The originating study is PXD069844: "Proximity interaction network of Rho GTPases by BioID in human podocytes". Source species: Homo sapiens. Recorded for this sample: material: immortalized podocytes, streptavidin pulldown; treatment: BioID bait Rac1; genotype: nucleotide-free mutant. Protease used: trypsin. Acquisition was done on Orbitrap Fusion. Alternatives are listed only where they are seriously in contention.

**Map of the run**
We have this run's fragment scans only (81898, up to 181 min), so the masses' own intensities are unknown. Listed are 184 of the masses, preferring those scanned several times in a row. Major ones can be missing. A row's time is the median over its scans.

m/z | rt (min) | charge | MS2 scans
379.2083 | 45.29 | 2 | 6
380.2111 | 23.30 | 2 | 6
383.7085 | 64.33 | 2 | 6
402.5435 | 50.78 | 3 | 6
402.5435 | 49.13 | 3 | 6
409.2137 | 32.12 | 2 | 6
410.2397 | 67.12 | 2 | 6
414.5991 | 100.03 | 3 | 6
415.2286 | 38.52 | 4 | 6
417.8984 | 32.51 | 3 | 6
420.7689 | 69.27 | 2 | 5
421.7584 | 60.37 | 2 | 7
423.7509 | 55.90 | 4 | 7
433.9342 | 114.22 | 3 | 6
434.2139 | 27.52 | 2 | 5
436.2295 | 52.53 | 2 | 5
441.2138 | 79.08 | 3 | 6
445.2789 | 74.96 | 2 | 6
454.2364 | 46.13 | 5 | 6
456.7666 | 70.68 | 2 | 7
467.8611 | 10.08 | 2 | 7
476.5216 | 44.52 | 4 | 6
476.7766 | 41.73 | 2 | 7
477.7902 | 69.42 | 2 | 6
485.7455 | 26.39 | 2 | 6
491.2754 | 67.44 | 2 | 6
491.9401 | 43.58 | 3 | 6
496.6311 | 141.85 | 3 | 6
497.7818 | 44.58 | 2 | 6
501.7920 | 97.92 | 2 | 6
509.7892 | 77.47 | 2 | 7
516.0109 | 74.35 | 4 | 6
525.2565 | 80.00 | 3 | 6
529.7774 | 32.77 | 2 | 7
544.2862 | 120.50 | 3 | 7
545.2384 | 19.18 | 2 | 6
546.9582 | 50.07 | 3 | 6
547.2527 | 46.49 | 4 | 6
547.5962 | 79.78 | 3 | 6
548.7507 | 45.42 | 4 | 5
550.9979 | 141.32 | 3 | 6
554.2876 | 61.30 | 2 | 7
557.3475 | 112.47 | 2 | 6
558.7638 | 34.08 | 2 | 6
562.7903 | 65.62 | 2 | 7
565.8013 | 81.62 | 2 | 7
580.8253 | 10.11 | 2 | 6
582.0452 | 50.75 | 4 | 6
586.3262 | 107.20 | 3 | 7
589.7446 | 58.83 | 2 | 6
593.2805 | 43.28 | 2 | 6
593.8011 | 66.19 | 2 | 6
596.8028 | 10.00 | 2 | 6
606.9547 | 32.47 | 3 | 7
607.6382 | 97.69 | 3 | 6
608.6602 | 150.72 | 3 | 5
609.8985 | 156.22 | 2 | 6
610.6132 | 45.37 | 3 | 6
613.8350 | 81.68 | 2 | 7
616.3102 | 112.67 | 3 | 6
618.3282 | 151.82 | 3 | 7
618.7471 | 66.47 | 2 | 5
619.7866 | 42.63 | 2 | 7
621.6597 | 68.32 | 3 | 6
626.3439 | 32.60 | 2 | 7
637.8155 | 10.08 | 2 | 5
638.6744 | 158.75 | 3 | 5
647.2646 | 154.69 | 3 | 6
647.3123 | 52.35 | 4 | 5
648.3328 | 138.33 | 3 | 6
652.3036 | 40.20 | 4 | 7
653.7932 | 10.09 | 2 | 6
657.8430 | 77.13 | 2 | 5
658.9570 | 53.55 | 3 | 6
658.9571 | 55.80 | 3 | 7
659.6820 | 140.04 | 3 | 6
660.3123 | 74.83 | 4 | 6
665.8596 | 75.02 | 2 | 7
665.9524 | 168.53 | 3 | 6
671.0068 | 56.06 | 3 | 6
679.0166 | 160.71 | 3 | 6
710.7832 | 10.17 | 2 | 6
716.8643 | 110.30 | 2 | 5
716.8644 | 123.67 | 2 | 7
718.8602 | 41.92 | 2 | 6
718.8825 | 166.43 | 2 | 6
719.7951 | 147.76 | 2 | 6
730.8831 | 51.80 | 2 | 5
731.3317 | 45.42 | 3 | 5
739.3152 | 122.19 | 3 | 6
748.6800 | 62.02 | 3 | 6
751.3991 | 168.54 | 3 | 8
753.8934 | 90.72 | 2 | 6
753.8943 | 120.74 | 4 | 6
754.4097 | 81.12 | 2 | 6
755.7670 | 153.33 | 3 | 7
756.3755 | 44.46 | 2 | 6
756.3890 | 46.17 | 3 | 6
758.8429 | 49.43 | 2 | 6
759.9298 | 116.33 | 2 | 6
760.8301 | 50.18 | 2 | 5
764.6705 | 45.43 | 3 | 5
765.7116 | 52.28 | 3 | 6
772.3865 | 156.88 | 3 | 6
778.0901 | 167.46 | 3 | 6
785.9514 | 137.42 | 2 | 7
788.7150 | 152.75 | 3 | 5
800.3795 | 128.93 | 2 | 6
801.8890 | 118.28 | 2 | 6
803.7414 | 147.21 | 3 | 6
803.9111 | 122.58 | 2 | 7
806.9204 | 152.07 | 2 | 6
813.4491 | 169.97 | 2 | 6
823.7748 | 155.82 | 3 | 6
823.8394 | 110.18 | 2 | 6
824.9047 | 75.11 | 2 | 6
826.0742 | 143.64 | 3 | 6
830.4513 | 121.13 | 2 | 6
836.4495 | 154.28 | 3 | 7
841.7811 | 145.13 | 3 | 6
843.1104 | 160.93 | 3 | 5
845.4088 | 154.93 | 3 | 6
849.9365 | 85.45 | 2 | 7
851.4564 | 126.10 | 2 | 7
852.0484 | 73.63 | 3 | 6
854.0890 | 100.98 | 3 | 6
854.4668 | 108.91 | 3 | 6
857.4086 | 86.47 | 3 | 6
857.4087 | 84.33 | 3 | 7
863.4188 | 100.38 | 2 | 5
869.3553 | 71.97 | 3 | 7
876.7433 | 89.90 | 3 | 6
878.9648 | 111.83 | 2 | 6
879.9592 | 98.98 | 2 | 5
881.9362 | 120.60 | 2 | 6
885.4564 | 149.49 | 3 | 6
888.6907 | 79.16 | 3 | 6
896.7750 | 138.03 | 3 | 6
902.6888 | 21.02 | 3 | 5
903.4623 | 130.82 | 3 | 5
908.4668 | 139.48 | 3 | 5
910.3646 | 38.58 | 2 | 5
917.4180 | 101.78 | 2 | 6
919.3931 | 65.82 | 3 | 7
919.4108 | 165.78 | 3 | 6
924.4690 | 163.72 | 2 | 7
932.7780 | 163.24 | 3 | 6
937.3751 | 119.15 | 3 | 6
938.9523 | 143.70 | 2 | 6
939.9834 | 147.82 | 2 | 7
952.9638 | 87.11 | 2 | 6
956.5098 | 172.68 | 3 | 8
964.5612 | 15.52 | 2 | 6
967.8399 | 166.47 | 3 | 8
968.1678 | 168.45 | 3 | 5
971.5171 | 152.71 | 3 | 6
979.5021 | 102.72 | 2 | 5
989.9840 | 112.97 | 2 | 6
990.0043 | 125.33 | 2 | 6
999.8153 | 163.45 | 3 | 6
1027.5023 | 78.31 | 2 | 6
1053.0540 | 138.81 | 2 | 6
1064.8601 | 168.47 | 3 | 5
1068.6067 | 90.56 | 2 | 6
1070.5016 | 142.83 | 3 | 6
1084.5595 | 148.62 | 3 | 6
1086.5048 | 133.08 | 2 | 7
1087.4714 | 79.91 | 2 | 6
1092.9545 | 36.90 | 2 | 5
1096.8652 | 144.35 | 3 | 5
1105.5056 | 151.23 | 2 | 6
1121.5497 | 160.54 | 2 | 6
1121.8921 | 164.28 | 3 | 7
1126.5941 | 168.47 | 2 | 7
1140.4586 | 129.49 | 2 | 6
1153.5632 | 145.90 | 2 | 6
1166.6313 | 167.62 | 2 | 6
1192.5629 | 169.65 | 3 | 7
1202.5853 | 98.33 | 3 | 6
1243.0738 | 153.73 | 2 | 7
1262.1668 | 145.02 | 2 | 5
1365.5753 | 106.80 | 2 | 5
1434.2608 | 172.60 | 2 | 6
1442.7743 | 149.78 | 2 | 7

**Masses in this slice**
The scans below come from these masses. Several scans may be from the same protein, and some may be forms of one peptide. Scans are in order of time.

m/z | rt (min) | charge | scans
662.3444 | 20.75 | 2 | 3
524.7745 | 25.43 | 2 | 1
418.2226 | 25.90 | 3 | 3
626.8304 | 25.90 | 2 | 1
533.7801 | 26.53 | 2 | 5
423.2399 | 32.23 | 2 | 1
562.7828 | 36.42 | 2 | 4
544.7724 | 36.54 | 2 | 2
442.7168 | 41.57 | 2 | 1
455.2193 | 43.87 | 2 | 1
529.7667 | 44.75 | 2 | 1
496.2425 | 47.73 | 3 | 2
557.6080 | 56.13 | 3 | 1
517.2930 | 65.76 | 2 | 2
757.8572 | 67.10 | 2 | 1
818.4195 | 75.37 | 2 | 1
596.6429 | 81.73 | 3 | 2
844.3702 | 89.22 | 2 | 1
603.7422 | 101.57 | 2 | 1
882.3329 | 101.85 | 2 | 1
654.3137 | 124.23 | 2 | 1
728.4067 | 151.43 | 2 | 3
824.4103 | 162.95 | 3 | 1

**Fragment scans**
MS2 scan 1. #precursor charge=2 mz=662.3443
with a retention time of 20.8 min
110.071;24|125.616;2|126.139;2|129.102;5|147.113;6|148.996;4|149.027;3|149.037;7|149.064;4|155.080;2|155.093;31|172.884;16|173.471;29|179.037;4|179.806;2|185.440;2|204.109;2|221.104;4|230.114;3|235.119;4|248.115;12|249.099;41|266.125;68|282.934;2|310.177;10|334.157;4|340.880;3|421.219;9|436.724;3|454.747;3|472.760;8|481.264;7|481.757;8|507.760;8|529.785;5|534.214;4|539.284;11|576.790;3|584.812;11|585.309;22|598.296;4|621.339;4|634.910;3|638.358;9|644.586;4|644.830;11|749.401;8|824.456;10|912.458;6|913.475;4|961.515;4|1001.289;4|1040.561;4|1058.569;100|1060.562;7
Candidate peptides:
- HQPHK[Carboxymethyl]VTQYK 75%
From: Large ribosomal subunit protein eL42 (RPL36A, P83881) (or a close relative), if the peptide is right
Assigned peaks: H immonium = 110.071 | y1-H2O = 129.102 | y1 = 147.113 | internal TQ = 230.114 | internal PH = 235.119 | b2-H2O = 248.115 | b2-NH3 = 249.099 | b2 = 266.125 | y2 = 310.177 | internal PHK[Carboxymethyl] = 421.219 | y7(2+) = 481.264 | b8(2+) = 507.760 | y8(2+) = 529.785 | y4 = 539.284 | y9-H2O(2+) = 584.812 | y9-NH3(2+) = 585.309 | internal PHK[Carboxymethyl]VT = 621.339 | y5 = 638.358 | internal PHK[Carboxymethyl]VTQ = 749.401 | y6 = 824.456 | y7 = 961.515 | y8-H2O = 1040.561 | y8 = 1058.569

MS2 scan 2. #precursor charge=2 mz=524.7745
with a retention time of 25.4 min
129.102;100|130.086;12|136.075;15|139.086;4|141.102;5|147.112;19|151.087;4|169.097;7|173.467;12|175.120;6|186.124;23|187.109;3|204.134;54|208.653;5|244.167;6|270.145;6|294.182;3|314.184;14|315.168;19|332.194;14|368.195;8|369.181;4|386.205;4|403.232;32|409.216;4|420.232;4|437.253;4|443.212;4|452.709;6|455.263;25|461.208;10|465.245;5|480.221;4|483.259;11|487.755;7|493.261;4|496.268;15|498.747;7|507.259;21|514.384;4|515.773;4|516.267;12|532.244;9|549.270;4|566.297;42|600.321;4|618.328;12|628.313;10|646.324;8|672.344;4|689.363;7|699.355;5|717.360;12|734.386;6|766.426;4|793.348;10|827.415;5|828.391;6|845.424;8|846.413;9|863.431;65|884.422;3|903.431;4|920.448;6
Candidate peptides:
- GKD[Dehydrated]SLYAQGK 80%
- GKDS[Dehydrated]LYAQGK 5%
From: Large ribosomal subunit protein eL42 (RPL36A, P83881)
Assigned peaks (first sequence): y1-H2O = 129.102 | y1-NH3 = 130.086 | Y immonium = 136.075 | y1 = 147.112 | b2-NH3 = 169.097 | b2 = 186.124 | y2-NH3 = 187.109 | y2 = 204.134 | y3-H2O = 314.184 | y3-NH3 = 315.168 | y3 = 332.194 | y4-NH3 = 386.205 | y4 = 403.232 | b9-NH3(2+) = 443.212 | a5 = 455.263 | internal D[Dehydrated]SLY = 461.208 | b5-H2O = 465.245 | b5 = 483.259 | y9-NH3(2+) = 487.755 | y9(2+) = 496.268 | precursor-H2O(2+) = 515.773 | precursor-NH3(2+) = 516.267 | y5-NH3 = 549.270 | y5 = 566.297 | a6 = 618.328 | b6-H2O = 628.313 | b6 = 646.324 | a7 = 689.363 | b7-H2O = 699.355 | b7 = 717.360 | b8-H2O = 827.415 | b8-NH3 = 828.391 | b8 = 845.424 | y8 = 863.431

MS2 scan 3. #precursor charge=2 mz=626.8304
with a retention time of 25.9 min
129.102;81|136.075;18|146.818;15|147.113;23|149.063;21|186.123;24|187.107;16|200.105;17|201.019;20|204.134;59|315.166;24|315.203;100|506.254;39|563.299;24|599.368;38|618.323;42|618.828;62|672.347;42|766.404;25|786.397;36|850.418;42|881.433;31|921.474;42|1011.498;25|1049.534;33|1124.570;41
Candidate peptides:
- KGK[Carboxymethyl]DSLYAQGK 70%
From: Large ribosomal subunit protein eL42 (RPL36A, P83881), if the peptide is right
Assigned peaks: y1-H2O = 129.102 | Y immonium = 136.075 | y1 = 147.113 | b2 = 186.123 | y2-NH3 = 187.107 | internal AQ = 200.105 | y2 = 204.134 | y3-NH3 = 315.166 | precursor-NH3(2+) = 618.323 | precursor-NH3(2+) iso1 = 618.828 | y7 = 766.404 | b7 = 850.418 | y8 = 881.433 | b8 = 921.474 | b9 = 1049.534 | y10 = 1124.570

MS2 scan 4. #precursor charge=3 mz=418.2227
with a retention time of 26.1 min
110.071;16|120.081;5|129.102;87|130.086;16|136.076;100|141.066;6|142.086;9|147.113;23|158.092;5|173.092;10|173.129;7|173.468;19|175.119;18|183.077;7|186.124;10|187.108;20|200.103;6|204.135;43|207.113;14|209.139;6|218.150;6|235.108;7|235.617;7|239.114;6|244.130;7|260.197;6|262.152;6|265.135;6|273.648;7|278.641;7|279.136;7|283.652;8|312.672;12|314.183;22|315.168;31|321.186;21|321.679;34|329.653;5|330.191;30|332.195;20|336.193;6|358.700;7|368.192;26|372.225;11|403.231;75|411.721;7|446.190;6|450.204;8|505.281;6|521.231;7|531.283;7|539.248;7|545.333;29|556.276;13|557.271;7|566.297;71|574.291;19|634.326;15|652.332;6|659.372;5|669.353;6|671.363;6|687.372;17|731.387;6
Candidate peptides:
- K[Carboxymethyl]GKDSLYAQGK 65%
- KGK[Carboxymethyl]DSLYAQGK 10%
From: Large ribosomal subunit protein eL42 (RPL36A, P83881), if the peptide is right
Assigned peaks (first sequence): y1-H2O = 129.102 | y1-NH3 = 130.086 | Y immonium = 136.076 | y1 = 147.113 | y2-H2O = 186.124 | y2-NH3 = 187.108 | internal AQ = 200.103 | y2 = 204.135 | internal YA-CO = 207.113 | internal YA = 235.108 | b4-NH3(2+) = 235.617 | b2 = 244.130 | b5-H2O(2+) = 278.641 | b5-NH3(2+) = 279.136 | y5(2+) = 283.652 | y3-H2O = 314.183 | y3-NH3 = 315.168 | y3 = 332.195 | b3 = 372.225 | y4 = 403.231 | b5-H2O = 556.276 | y5 = 566.297 | b5 = 574.291 | a6 = 659.372 | b6-H2O = 669.353 | b6 = 687.372

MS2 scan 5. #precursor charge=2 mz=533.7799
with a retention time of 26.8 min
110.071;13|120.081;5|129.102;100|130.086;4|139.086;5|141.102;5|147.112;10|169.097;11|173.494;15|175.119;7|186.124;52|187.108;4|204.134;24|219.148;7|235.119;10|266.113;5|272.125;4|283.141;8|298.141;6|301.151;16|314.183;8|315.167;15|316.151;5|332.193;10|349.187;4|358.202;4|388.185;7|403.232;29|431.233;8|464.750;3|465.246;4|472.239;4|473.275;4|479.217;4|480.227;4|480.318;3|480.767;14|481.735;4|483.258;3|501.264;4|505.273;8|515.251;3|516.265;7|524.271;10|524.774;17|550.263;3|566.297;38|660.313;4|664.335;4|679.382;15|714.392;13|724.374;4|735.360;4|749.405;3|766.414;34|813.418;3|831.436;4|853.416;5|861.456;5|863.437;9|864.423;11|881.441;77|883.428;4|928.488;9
Candidate peptides:
- GKDSLYAQGK 99%
From: Large ribosomal subunit protein eL42 (RPL36A, P83881)
Assigned peaks: y1-H2O = 129.102 | y1-NH3 = 130.086 | y1 = 147.112 | b2-NH3 = 169.097 | b2 = 186.124 | y2-NH3 = 187.108 | y2 = 204.134 | b3-H2O = 283.141 | internal DSL-H2O = 298.141 | b3 = 301.151 | y3-H2O = 314.183 | y3-NH3 = 315.167 | internal DSL = 316.151 | y3 = 332.193 | b4 = 388.185 | y4 = 403.232 | a5 = 473.275 | internal DSLY = 479.217 | b5-H2O = 483.258 | b5 = 501.264 | y9(2+) = 505.273 | precursor-H2O(2+) = 524.774 | y5 = 566.297 | b6 = 664.335 | y6 = 679.382 | b7 = 735.360 | y7 = 766.414 | b8 = 863.437 | y8-NH3 = 864.423 | y8 = 881.441

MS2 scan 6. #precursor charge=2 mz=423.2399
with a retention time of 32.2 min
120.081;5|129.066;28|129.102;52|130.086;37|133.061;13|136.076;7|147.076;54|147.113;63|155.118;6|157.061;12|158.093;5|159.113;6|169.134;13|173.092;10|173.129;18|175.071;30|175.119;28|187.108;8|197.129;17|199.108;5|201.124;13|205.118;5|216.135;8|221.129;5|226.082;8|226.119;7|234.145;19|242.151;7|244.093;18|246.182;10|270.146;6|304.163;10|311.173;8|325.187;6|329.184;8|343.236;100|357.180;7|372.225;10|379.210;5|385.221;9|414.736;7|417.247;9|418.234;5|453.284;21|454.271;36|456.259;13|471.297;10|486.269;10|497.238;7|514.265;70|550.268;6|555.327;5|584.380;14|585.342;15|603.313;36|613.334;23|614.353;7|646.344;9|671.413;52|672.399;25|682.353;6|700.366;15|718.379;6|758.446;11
Candidate peptides:
- SSSLQPVK 99%
From: Protein jagged-1 (JAG1, P78504)
Assigned peaks: y1-H2O = 129.102 | y1-NH3 = 130.086 | a2 = 147.076 | y1 = 147.113 | b2-H2O = 157.061 | internal PV-CO = 169.134 | internal SL-CO = 173.129 | b2 = 175.071 | internal PV = 197.129 | internal SL = 201.124 | internal QP = 226.119 | internal LQ = 242.151 | b3-H2O = 244.093 | y2 = 246.182 | internal SLQ-H2O = 311.173 | internal QPV = 325.187 | internal SLQ = 329.184 | y3 = 343.236 | b4-H2O = 357.180 | y4-H2O = 453.284 | y4-NH3 = 454.271 | y4 = 471.297 | y5 = 584.380 | y6 = 671.413 | b7-NH3 = 682.353 | y7 = 758.446

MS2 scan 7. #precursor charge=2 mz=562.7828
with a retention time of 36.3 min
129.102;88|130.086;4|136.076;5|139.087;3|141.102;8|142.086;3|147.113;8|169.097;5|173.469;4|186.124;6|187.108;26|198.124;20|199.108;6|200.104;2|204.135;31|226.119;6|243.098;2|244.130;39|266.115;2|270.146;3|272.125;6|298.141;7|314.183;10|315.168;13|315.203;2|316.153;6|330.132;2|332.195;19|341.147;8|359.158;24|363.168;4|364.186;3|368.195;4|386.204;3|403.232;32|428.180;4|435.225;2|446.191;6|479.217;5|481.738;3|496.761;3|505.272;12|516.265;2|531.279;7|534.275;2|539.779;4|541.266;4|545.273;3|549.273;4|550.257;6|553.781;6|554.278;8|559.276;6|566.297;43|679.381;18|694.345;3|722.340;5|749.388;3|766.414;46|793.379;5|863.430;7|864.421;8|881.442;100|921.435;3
Relative to scan 5, the neutral mass is about 58.01 Da heavier. Shared peaks include that scan's y1, y2, y3, y4, y5, y6, y7 and y8. Shifted by that mass: scan 5's b2 to 244.130, b3 to 359.158, b4 to 446.191, b5 to 559.276, b6 to 722.340.
Candidate peptides:
- GK[Carboxymethyl]DSLYAQGK 75%
From: Large ribosomal subunit protein eL42 (RPL36A, P83881), if the peptide is right
Assigned peaks: y1-H2O = 129.102 | y1-NH3 = 130.086 | Y immonium = 136.076 | y1 = 147.113 | y2-H2O = 186.124 | y2-NH3 = 187.108 | internal AQ = 200.104 | y2 = 204.135 | b2-H2O = 226.119 | b2 = 244.130 | internal DSL-H2O = 298.141 | y3-H2O = 314.183 | y3-NH3 = 315.168 | internal DSL = 316.153 | y3 = 332.195 | b3-H2O = 341.147 | b3 = 359.158 | internal YAQ = 363.168 | internal SLY = 364.186 | y4-NH3 = 386.204 | y4 = 403.232 | b4-H2O = 428.180 | internal SLYA = 435.225 | b4 = 446.191 | internal DSLY = 479.217 | a5 = 531.279 | y9(2+) = 534.275 | b5-H2O = 541.266 | y5-NH3 = 549.273 | precursor-H2O(2+) = 553.781 | precursor-NH3(2+) = 554.278 | b5 = 559.276 | y5 = 566.297 | y6 = 679.381 | a6 = 694.345 | b6 = 722.340 | y7-NH3 = 749.388 | y7 = 766.414 | b7 = 793.379 | y8-H2O = 863.430 | y8-NH3 = 864.421 | y8 = 881.442 | b8 = 921.435

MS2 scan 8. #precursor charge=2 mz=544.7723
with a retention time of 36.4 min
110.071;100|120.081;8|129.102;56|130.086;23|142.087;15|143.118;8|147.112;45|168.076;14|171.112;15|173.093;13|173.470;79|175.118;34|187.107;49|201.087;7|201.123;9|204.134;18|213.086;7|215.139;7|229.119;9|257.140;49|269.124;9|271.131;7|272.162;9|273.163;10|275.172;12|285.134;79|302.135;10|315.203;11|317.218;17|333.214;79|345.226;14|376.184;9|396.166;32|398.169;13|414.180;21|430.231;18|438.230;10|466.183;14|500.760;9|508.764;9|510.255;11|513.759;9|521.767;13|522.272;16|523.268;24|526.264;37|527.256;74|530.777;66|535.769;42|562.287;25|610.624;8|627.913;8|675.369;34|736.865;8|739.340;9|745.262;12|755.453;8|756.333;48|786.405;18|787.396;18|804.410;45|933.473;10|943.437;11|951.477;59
Candidate peptides:
- HFELGGDK[Carboxymethyl]K 75%
From: Large ribosomal subunit protein eL42 (RPL36A, P83881) (or a close relative), if the peptide is right
Assigned peaks: H immonium = 110.071 | F immonium = 120.081 | y1-H2O = 129.102 | y1-NH3 = 130.086 | internal LG-CO = 143.118 | y1 = 147.112 | internal LG = 171.112 | a2 = 257.140 | b2 = 285.134 | internal DK[Carboxymethyl] = 302.135 | y2-H2O = 315.203 | y2 = 333.214 | b3-H2O = 396.166 | b3 = 414.180 | y3-H2O = 430.231 | b4 = 527.256 | precursor-H2O(2+) = 535.769 | y5 = 562.287 | y6 = 675.369 | b7 = 756.333 | y7-H2O = 786.405 | y7 = 804.410 | y8-H2O = 933.473 | y8 = 951.477

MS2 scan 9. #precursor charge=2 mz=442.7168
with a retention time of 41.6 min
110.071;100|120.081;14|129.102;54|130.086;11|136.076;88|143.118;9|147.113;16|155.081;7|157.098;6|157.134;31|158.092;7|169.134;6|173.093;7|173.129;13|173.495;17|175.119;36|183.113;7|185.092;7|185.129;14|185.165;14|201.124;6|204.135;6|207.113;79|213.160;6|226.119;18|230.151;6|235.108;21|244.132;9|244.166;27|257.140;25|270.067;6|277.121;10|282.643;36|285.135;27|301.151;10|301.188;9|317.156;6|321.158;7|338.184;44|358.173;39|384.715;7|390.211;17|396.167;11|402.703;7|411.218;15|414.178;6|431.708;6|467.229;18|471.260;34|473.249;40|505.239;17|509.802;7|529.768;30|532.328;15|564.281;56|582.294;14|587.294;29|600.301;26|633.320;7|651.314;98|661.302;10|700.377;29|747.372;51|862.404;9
Candidate peptides:
- HFELGGD[Dehydrated]K 90%
From: Large ribosomal subunit protein eL42 (RPL36A, P83881) (or a close relative)
Assigned peaks: H immonium = 110.071 | F immonium = 120.081 | y1-H2O = 129.102 | y1-NH3 = 130.086 | y1 = 147.113 | y2-H2O = 226.119 | y2 = 244.132 | a2 = 257.140 | b2 = 285.135 | y3 = 301.151 | b6(2+) = 321.158 | y4 = 358.173 | b3-H2O = 396.167 | b3 = 414.178 | y5 = 471.260 | y6-H2O = 582.294 | y6 = 600.301 | y7 = 747.372

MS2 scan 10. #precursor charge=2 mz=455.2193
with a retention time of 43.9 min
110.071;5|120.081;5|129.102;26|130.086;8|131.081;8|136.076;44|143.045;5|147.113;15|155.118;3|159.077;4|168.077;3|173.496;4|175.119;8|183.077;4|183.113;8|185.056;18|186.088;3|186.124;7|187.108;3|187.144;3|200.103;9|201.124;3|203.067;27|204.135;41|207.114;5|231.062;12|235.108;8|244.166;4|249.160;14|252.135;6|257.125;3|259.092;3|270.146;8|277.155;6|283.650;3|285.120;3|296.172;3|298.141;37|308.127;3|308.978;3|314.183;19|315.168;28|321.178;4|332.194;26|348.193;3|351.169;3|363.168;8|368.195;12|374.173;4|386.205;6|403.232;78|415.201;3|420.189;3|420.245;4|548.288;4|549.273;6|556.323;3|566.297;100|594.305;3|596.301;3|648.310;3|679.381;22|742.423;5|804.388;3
Relative to scan 5, this peptide measures about 157.12 Da lighter. Shared peaks include that scan's y1, y2, y3, y4, y5 and y6. Shifted by that mass: that scan's b4 to 231.062 (b2 here).
Candidate peptides:
- [Formyl]-DSLYAQGK 85%
- DS[Formyl]LYAQGK 5%
From: Large ribosomal subunit protein eL42 (RPL36A, P83881)
Assigned peaks (first sequence): y1-H2O = 129.102 | y1-NH3 = 130.086 | Y immonium = 136.076 | y1 = 147.113 | internal SL-H2O = 183.113 | internal QG = 186.088 | y2-H2O = 186.124 | y2-NH3 = 187.108 | internal AQ = 200.103 | internal SL = 201.124 | a2 = 203.067 | y2 = 204.135 | internal YA-CO = 207.114 | b2 = 231.062 | internal YA = 235.108 | internal LY-CO = 249.160 | internal AQG = 257.125 | internal LY = 277.155 | y5(2+) = 283.650 | y3-H2O = 314.183 | y3-NH3 = 315.168 | y3 = 332.194 | internal LYA = 348.193 | internal YAQ = 363.168 | y4-NH3 = 386.205 | y4 = 403.232 | internal YAQG = 420.189 | y5-NH3 = 549.273 | y5 = 566.297 | y6 = 679.381

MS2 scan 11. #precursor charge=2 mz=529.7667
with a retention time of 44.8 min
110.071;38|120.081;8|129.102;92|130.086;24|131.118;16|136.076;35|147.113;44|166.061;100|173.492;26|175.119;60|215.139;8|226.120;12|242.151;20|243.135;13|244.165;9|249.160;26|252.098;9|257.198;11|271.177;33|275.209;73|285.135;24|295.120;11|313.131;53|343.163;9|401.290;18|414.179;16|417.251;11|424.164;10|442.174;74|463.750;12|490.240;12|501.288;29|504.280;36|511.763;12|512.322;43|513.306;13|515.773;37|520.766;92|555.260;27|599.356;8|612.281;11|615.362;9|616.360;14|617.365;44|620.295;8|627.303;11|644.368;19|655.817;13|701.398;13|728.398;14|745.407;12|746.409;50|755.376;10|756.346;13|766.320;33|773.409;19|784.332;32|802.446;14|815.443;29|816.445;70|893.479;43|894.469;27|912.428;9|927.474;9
Candidate peptides:
- [Formyl]-HFELGGDKK 90%
From: Large ribosomal subunit protein eL42 (RPL36A, P83881) (or a close relative)
Assigned peaks: H immonium = 110.071 | F immonium = 120.081 | y1-H2O = 129.102 | y1-NH3 = 130.086 | y1 = 147.113 | b1 = 166.061 | internal EL-CO = 215.139 | internal EL = 243.135 | y2-H2O = 257.198 | y2 = 275.209 | a2 = 285.135 | b2-H2O = 295.120 | b2 = 313.131 | internal LGGD = 343.163 | a3 = 414.179 | b3-H2O = 424.164 | b3 = 442.174 | y5 = 504.280 | precursor-H2O(2+) = 520.766 | b4 = 555.260 | y6-H2O = 599.356 | b5 = 612.281 | y6 = 617.365 | y7-H2O = 728.398 | y7 = 746.409 | b7-H2O = 766.320 | b7 = 784.332 | y8 = 893.479 | b8 = 912.428

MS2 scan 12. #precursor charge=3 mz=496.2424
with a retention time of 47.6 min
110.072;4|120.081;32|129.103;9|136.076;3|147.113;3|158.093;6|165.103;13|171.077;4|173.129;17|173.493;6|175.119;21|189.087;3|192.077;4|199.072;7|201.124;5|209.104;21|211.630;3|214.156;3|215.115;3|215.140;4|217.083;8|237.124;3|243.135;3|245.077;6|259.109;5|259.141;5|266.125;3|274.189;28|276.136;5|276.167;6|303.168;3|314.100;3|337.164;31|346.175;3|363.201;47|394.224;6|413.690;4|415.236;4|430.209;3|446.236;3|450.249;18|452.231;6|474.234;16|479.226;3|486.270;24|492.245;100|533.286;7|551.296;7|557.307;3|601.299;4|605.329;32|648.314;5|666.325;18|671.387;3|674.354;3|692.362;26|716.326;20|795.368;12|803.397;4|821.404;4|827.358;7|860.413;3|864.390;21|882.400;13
Candidate peptides:
- AHQITDESLESTR 99%
From: Synaptosomal-associated protein 23 (SNAP23, O00161)
Assigned peaks: H immonium = 110.072 | y1-NH3 = 158.093 | internal ST-H2O = 171.077 | internal SL-CO = 173.129 | y1 = 175.119 | internal ST = 189.087 | internal TD-H2O = 199.072 | internal SL = 201.124 | b2 = 209.104 | internal IT = 215.140 | internal TD = 217.083 | internal LE = 243.135 | internal DE = 245.077 | y2-NH3 = 259.141 | internal HQ = 266.125 | y2 = 276.167 | y5(2+) = 303.168 | b3 = 337.164 | y3-NH3 = 346.175 | y3 = 363.201 | b4 = 450.249 | y4-H2O = 474.234 | y4 = 492.245 | b5-H2O = 533.286 | b5 = 551.296 | y5 = 605.329 | b6-H2O = 648.314 | b6 = 666.325 | y6-H2O = 674.354 | y6 = 692.362 | b7 = 795.368 | y7-H2O = 803.397 | y7 = 821.404 | b8-H2O = 864.390 | b8 = 882.400

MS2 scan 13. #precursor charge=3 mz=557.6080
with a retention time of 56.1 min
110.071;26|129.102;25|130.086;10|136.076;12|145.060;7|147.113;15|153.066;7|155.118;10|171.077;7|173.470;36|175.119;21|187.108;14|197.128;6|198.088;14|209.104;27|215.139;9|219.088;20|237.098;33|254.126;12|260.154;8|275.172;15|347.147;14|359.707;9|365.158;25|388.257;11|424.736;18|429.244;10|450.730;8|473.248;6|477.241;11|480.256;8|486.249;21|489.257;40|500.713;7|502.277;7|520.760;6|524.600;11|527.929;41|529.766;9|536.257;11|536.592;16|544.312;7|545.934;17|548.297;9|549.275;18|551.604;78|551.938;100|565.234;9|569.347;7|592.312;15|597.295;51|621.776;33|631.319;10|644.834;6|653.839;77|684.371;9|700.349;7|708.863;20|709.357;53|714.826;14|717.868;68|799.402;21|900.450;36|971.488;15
Candidate peptides:
- [Formyl]-AHQITDESLESTRR 75%
From: Synaptosomal-associated protein 23 (SNAP23, O00161), if the peptide is right
Assigned peaks: H immonium = 110.071 | y1 = 175.119 | internal IT-H2O = 197.128 | a2 = 209.104 | internal IT = 215.139 | b2-H2O = 219.088 | b2 = 237.098 | y4(2+) = 260.154 | b3-H2O = 347.147 | b3 = 365.158 | y7(2+) = 424.736 | y8-H2O(2+) = 480.256 | y8(2+) = 489.257 | y4-NH3 = 502.277 | y13(3+) = 524.600 | precursor-H2O(3+) = 551.604 | precursor-NH3(3+) = 551.938 | y10(2+) = 597.295 | y5-NH3 = 631.319 | y11-H2O(2+) = 644.834 | y11(2+) = 653.839 | y12-H2O(2+) = 708.863 | y12-NH3(2+) = 709.357 | y12(2+) = 717.868

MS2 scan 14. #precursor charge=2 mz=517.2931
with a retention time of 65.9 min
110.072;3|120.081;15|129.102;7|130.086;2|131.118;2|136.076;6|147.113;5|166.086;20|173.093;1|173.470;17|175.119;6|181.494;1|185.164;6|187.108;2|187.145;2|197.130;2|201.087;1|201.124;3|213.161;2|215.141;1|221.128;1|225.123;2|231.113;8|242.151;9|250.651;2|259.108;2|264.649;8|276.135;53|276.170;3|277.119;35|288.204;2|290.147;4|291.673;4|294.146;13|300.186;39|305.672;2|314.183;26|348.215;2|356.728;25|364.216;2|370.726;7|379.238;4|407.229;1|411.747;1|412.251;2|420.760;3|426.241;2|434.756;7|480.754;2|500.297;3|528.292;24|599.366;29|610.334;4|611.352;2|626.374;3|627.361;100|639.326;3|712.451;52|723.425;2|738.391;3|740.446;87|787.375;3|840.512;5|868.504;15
Candidate peptides:
- RK[Carboxymethyl]GQVIQF 45%
From: Large ribosomal subunit protein eL42 (RPL36A, P83881) (or a close relative), if the peptide is right
Assigned peaks: F immonium = 120.081 | y1 = 166.086 | internal VI-CO = 185.164 | internal VI = 213.161 | internal IQ = 242.151 | b4(2+) = 264.649 | y2-H2O = 276.135 | y2-NH3 = 277.119 | y2 = 294.146 | b5-NH3(2+) = 305.672 | b5(2+) = 314.183 | b6(2+) = 370.726 | y3 = 407.229 | b7-NH3(2+) = 426.241 | b7(2+) = 434.756 | a4 = 500.297 | b4 = 528.292 | a5 = 599.366 | b5-NH3 = 610.334 | b5 = 627.361 | a6 = 712.451 | b6-NH3 = 723.425 | b6 = 740.446 | a7 = 840.512 | b7 = 868.504

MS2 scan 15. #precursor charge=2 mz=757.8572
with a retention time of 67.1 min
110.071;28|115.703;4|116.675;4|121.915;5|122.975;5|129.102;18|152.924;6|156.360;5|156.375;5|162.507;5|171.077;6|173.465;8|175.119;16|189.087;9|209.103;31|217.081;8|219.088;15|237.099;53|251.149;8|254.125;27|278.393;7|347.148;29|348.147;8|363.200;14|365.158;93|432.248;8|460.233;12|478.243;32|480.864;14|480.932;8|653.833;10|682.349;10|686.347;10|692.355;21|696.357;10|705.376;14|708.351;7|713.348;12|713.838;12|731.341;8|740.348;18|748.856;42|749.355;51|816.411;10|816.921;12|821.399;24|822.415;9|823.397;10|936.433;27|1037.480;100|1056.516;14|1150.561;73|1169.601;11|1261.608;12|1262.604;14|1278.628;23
Against scan 12, the neutral mass is about 27.99 Da heavier. The peaks in common include that scan's y1, y3, y6 and y7. Shifted by that mass: scan 12's b2 to 237.099, b3 to 365.158, b4 to 478.243.
Candidate peptides:
- [Formyl]-AHQITDESLESTR 85%
From: Synaptosomal-associated protein 23 (SNAP23, O00161)
Assigned peaks: H immonium = 110.071 | internal ST-H2O = 171.077 | y1 = 175.119 | internal ST = 189.087 | a2 = 209.103 | internal TD = 217.081 | b2-H2O = 219.088 | b2 = 237.099 | b3-H2O = 347.148 | y3 = 363.200 | b3 = 365.158 | b4-H2O = 460.233 | b4 = 478.243 | y6 = 692.355 | y12(2+) = 708.351 | precursor-H2O(2+) = 748.856 | precursor-NH3(2+) = 749.355 | y7 = 821.399 | y8 = 936.433 | y9 = 1037.480 | y10 = 1150.561 | y11-NH3 = 1261.608 | y11-NH3 iso1 = 1262.604 | y11 = 1278.628

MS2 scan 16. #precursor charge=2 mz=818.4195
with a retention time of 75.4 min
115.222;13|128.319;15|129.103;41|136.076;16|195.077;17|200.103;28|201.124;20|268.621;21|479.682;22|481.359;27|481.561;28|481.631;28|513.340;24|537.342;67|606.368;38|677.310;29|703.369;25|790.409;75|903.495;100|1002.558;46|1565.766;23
Candidate peptides:
- AQSPSYVISTGVSPSR 90%
From: Plakophilin-4 (PKP4, Q99569)
Assigned peaks: Y immonium = 136.076 | b2 = 200.103 | internal IS = 201.124 | y7 = 703.369 | y8 = 790.409 | y9 = 903.495 | y10 = 1002.558

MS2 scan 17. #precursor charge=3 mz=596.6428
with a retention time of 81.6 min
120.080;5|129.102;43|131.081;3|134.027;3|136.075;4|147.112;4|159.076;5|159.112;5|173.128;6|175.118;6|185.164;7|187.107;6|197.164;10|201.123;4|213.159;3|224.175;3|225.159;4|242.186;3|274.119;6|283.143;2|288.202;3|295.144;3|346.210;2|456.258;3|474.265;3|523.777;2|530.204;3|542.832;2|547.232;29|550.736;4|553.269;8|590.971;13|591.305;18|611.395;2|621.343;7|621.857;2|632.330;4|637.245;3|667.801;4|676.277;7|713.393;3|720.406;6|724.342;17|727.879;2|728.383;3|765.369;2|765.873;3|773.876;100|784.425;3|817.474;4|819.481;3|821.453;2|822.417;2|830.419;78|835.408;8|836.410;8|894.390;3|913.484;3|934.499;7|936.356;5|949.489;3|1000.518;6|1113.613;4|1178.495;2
Candidate peptides:
- KIVLRLEC[Carboxymethyl]VEPNC[Carboxymethyl]R 99%
From: Large ribosomal subunit protein eL42 (RPL36A, P83881) (or a close relative)
Assigned peaks: y1 = 175.118 | internal IV-CO = 185.164 | internal IV = 213.159 | b2-H2O = 224.175 | b2-NH3 = 225.159 | b2 = 242.186 | y4(2+) = 274.119 | y4-NH3 = 530.204 | y4 = 547.232 | precursor-NH3(3+) = 590.971 | precursor-NH3(3+) iso1 = 591.305 | b10(2+) = 621.343 | y10(2+) = 667.801 | y5 = 676.277 | y11(2+) = 724.342 | y12-NH3(2+) = 765.369 | y12-NH3(2+) iso1 = 765.873 | y12(2+) = 773.876 | y13(2+) = 830.419 | y7 = 936.356 | y9 = 1178.495

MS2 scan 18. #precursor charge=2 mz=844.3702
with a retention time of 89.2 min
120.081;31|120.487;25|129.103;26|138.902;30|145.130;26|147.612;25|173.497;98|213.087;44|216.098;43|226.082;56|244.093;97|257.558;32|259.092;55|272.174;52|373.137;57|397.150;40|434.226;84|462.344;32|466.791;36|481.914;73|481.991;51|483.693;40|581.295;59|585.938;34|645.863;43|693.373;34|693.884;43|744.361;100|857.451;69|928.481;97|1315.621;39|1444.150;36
Candidate peptides:
- NEEEEEAIYFSAEK 99%
From: Stromal interaction molecule 2 (STIM2, Q9P246)
Assigned peaks: F immonium = 120.081 | y1-H2O = 129.103 | a2 = 216.098 | b2-H2O = 226.082 | b2 = 244.093 | internal EE = 259.092 | b3 = 373.137 | y4 = 434.226 | y5 = 581.295 | y6 = 744.361 | y7 = 857.451 | y8 = 928.481 | y11 = 1315.621

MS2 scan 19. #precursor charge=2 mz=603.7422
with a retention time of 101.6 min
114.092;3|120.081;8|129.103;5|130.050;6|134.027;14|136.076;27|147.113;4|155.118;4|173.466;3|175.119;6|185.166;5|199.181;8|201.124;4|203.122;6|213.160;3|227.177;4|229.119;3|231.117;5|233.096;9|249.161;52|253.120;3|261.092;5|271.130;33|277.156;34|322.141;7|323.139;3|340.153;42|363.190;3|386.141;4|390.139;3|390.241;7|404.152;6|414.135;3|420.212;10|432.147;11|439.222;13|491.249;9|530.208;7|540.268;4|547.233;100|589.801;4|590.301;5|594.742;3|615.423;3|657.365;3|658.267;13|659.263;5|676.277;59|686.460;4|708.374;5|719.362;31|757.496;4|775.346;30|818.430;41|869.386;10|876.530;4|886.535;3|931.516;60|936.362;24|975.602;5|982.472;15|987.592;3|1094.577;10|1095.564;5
Compared with scan 17, the neutral mass is about 581.44 Da lighter. Shared peaks include scan 17's y1, y4, y5 and y7.
Candidate peptides:
- [Formyl]-LEC[Carboxymethyl]VEPNC[Carboxymethyl]R 85%
From: Large ribosomal subunit protein eL42 (RPL36A, P83881) (or a close relative)
Assigned peaks: a1 = 114.092 | y1 = 175.119 | b2-H2O = 253.120 | b2 = 271.130 | a3 = 404.152 | b3-H2O = 414.135 | b3 = 432.147 | y4-NH3 = 530.208 | y4 = 547.233 | precursor-H2O(2+) = 594.742 | y5-H2O = 658.267 | y5 = 676.277 | y6 = 775.346 | y7 = 936.362

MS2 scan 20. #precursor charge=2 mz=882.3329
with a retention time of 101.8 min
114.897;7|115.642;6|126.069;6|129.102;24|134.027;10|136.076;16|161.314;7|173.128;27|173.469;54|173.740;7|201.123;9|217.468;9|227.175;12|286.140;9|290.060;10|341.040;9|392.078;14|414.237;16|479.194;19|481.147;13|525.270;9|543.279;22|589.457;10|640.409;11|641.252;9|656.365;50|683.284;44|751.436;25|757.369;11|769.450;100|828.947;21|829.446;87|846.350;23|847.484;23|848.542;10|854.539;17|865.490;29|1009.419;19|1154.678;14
Candidate peptides:
- VTC[Carboxymethyl]DDYYYGFGC[Carboxymethyl]NK 90%
From: Protein jagged-1 (JAG1, P78504)
Assigned peaks: y1-H2O = 129.102 | Y immonium = 136.076 | a2 = 173.128 | b2 = 201.123 | y4 = 479.194 | y6 = 683.284 | y7 = 846.350 | y8 = 1009.419

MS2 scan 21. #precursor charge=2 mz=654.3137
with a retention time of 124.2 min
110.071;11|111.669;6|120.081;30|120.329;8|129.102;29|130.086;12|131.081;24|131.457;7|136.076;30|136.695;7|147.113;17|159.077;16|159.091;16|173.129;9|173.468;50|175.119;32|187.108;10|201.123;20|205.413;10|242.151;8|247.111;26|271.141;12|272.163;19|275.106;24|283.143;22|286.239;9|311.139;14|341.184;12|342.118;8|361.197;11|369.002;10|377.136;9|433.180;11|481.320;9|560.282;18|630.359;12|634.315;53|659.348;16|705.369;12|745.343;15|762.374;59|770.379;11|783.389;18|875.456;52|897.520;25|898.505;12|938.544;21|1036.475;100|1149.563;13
Candidate peptides:
- SAIC[Carboxymethyl]IQSWWR 99%
From: Unconventional myosin-Ic (MYO1C, O00159)
Assigned peaks: a2 = 131.081 | b2 = 159.077 | W immonium = 159.091 | y1 = 175.119 | internal IQ = 242.151 | internal IC[Carboxymethyl]-CO = 247.111 | b3 = 272.163 | internal IC[Carboxymethyl] = 275.106 | y2 = 361.197 | b4 = 433.180 | y4 = 634.315 | y5-NH3 = 745.343 | y5 = 762.374 | y6 = 875.456 | y7 = 1036.475 | y8 = 1149.563

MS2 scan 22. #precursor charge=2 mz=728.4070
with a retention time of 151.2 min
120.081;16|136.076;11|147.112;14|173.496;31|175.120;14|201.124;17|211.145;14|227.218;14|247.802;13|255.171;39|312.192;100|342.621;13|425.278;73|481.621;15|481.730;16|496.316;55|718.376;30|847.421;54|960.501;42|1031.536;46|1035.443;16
Candidate peptides:
- [Formyl]-ILGLAIESQDAGIK 90%
From: Synaptosomal-associated protein 23 (SNAP23, O00161)
Assigned peaks: y1 = 147.112 | b2 = 255.171 | b3 = 312.192 | b4 = 425.278 | b5 = 496.316 | y7 = 718.376 | y8 = 847.421 | y9 = 960.501 | y10 = 1031.536

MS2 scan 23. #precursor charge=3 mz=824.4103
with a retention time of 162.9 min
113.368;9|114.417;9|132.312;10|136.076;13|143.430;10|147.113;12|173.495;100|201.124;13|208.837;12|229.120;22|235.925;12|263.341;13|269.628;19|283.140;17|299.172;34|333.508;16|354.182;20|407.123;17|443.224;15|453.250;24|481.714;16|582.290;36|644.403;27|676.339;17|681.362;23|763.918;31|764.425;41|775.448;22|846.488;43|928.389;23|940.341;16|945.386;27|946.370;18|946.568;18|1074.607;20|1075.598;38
Candidate peptides:
- NAIDDGC[Carboxymethyl]VVPGAGAVEVAMAEALIK 90%
From: T-complex protein 1 subunit zeta (CCT6A, P40227)
Assigned peaks: y1 = 147.113 | internal PGAG = 283.140 | b3 = 299.172 | internal PGAGA = 354.182 | internal PGAGAV = 453.250 | y6 = 644.403 | y16(2+) = 763.918 | y16(2+) iso1 = 764.425 | y7 = 775.448 | y8 = 846.488 | b9-NH3 = 928.389 | b9 = 945.386 | y10 = 1074.607

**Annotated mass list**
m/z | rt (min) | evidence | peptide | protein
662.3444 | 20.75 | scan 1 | HQPHK[Carboxymethyl]VTQYK (uncertain) | RPL36A (or a close relative), if the peptide is right
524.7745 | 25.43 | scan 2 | GKD[Dehydrated]SLYAQGK (site uncertain) | RPL36A
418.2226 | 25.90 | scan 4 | K[Carboxymethyl]GKDSLYAQGK (uncertain) | RPL36A, if the peptide is right
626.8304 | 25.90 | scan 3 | KGK[Carboxymethyl]DSLYAQGK (uncertain) | RPL36A, if the peptide is right
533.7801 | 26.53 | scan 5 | GKDSLYAQGK | RPL36A
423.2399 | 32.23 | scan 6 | SSSLQPVK | JAG1
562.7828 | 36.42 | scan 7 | GK[Carboxymethyl]DSLYAQGK (uncertain) | RPL36A, if the peptide is right
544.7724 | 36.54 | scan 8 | HFELGGDK[Carboxymethyl]K (uncertain) | RPL36A (or a close relative), if the peptide is right
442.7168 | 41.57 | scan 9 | HFELGGD[Dehydrated]K | RPL36A (or a close relative)
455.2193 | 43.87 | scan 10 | [Formyl]-DSLYAQGK (site uncertain) | RPL36A
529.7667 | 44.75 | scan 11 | [Formyl]-HFELGGDKK | RPL36A (or a close relative)
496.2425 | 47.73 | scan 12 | AHQITDESLESTR | SNAP23
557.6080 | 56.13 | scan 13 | [Formyl]-AHQITDESLESTRR (uncertain) | SNAP23, if the peptide is right
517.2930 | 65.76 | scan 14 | RK[Carboxymethyl]GQVIQF (only a guess) | RPL36A (or a close relative), if the peptide is right
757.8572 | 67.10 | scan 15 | [Formyl]-AHQITDESLESTR | SNAP23
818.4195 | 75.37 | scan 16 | AQSPSYVISTGVSPSR | PKP4
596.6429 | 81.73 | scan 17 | KIVLRLEC[Carboxymethyl]VEPNC[Carboxymethyl]R | RPL36A (or a close relative)
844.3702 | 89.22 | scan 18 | NEEEEEAIYFSAEK | STIM2
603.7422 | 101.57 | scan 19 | [Formyl]-LEC[Carboxymethyl]VEPNC[Carboxymethyl]R | RPL36A (or a close relative)
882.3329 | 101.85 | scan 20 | VTC[Carboxymethyl]DDYYYGFGC[Carboxymethyl]NK | JAG1
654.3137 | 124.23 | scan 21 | SAIC[Carboxymethyl]IQSWWR | MYO1C
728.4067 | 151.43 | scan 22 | [Formyl]-ILGLAIESQDAGIK | SNAP23
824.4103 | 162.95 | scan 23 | NAIDDGC[Carboxymethyl]VVPGAGAVEVAMAEALIK | CCT6A

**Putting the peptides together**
- Scans 2, 5, 9, 10, 11, 17 and 19: 6 peptides of Large ribosomal subunit protein eL42 (RPL36A, P83881). These scans cover residues 29-38, 65-78 and 90-98 of its 106 residues. 4 of the peptides could also come from a close relative. Scans 1, 3, 4, 7, 8 and 14 may belong here too.
- Scans 6 and 20: 2 peptides of Protein jagged-1 (JAG1, P78504). These scans cover residues 185-198 and 938-945 of its 1218 residues.
- Scans 12, 15 and 22: 2 peptides of Synaptosomal-associated protein 23 (SNAP23, O00161). These scans cover residues 13-25 and 27-40 of its 211 residues. Scan 13 may belong here too.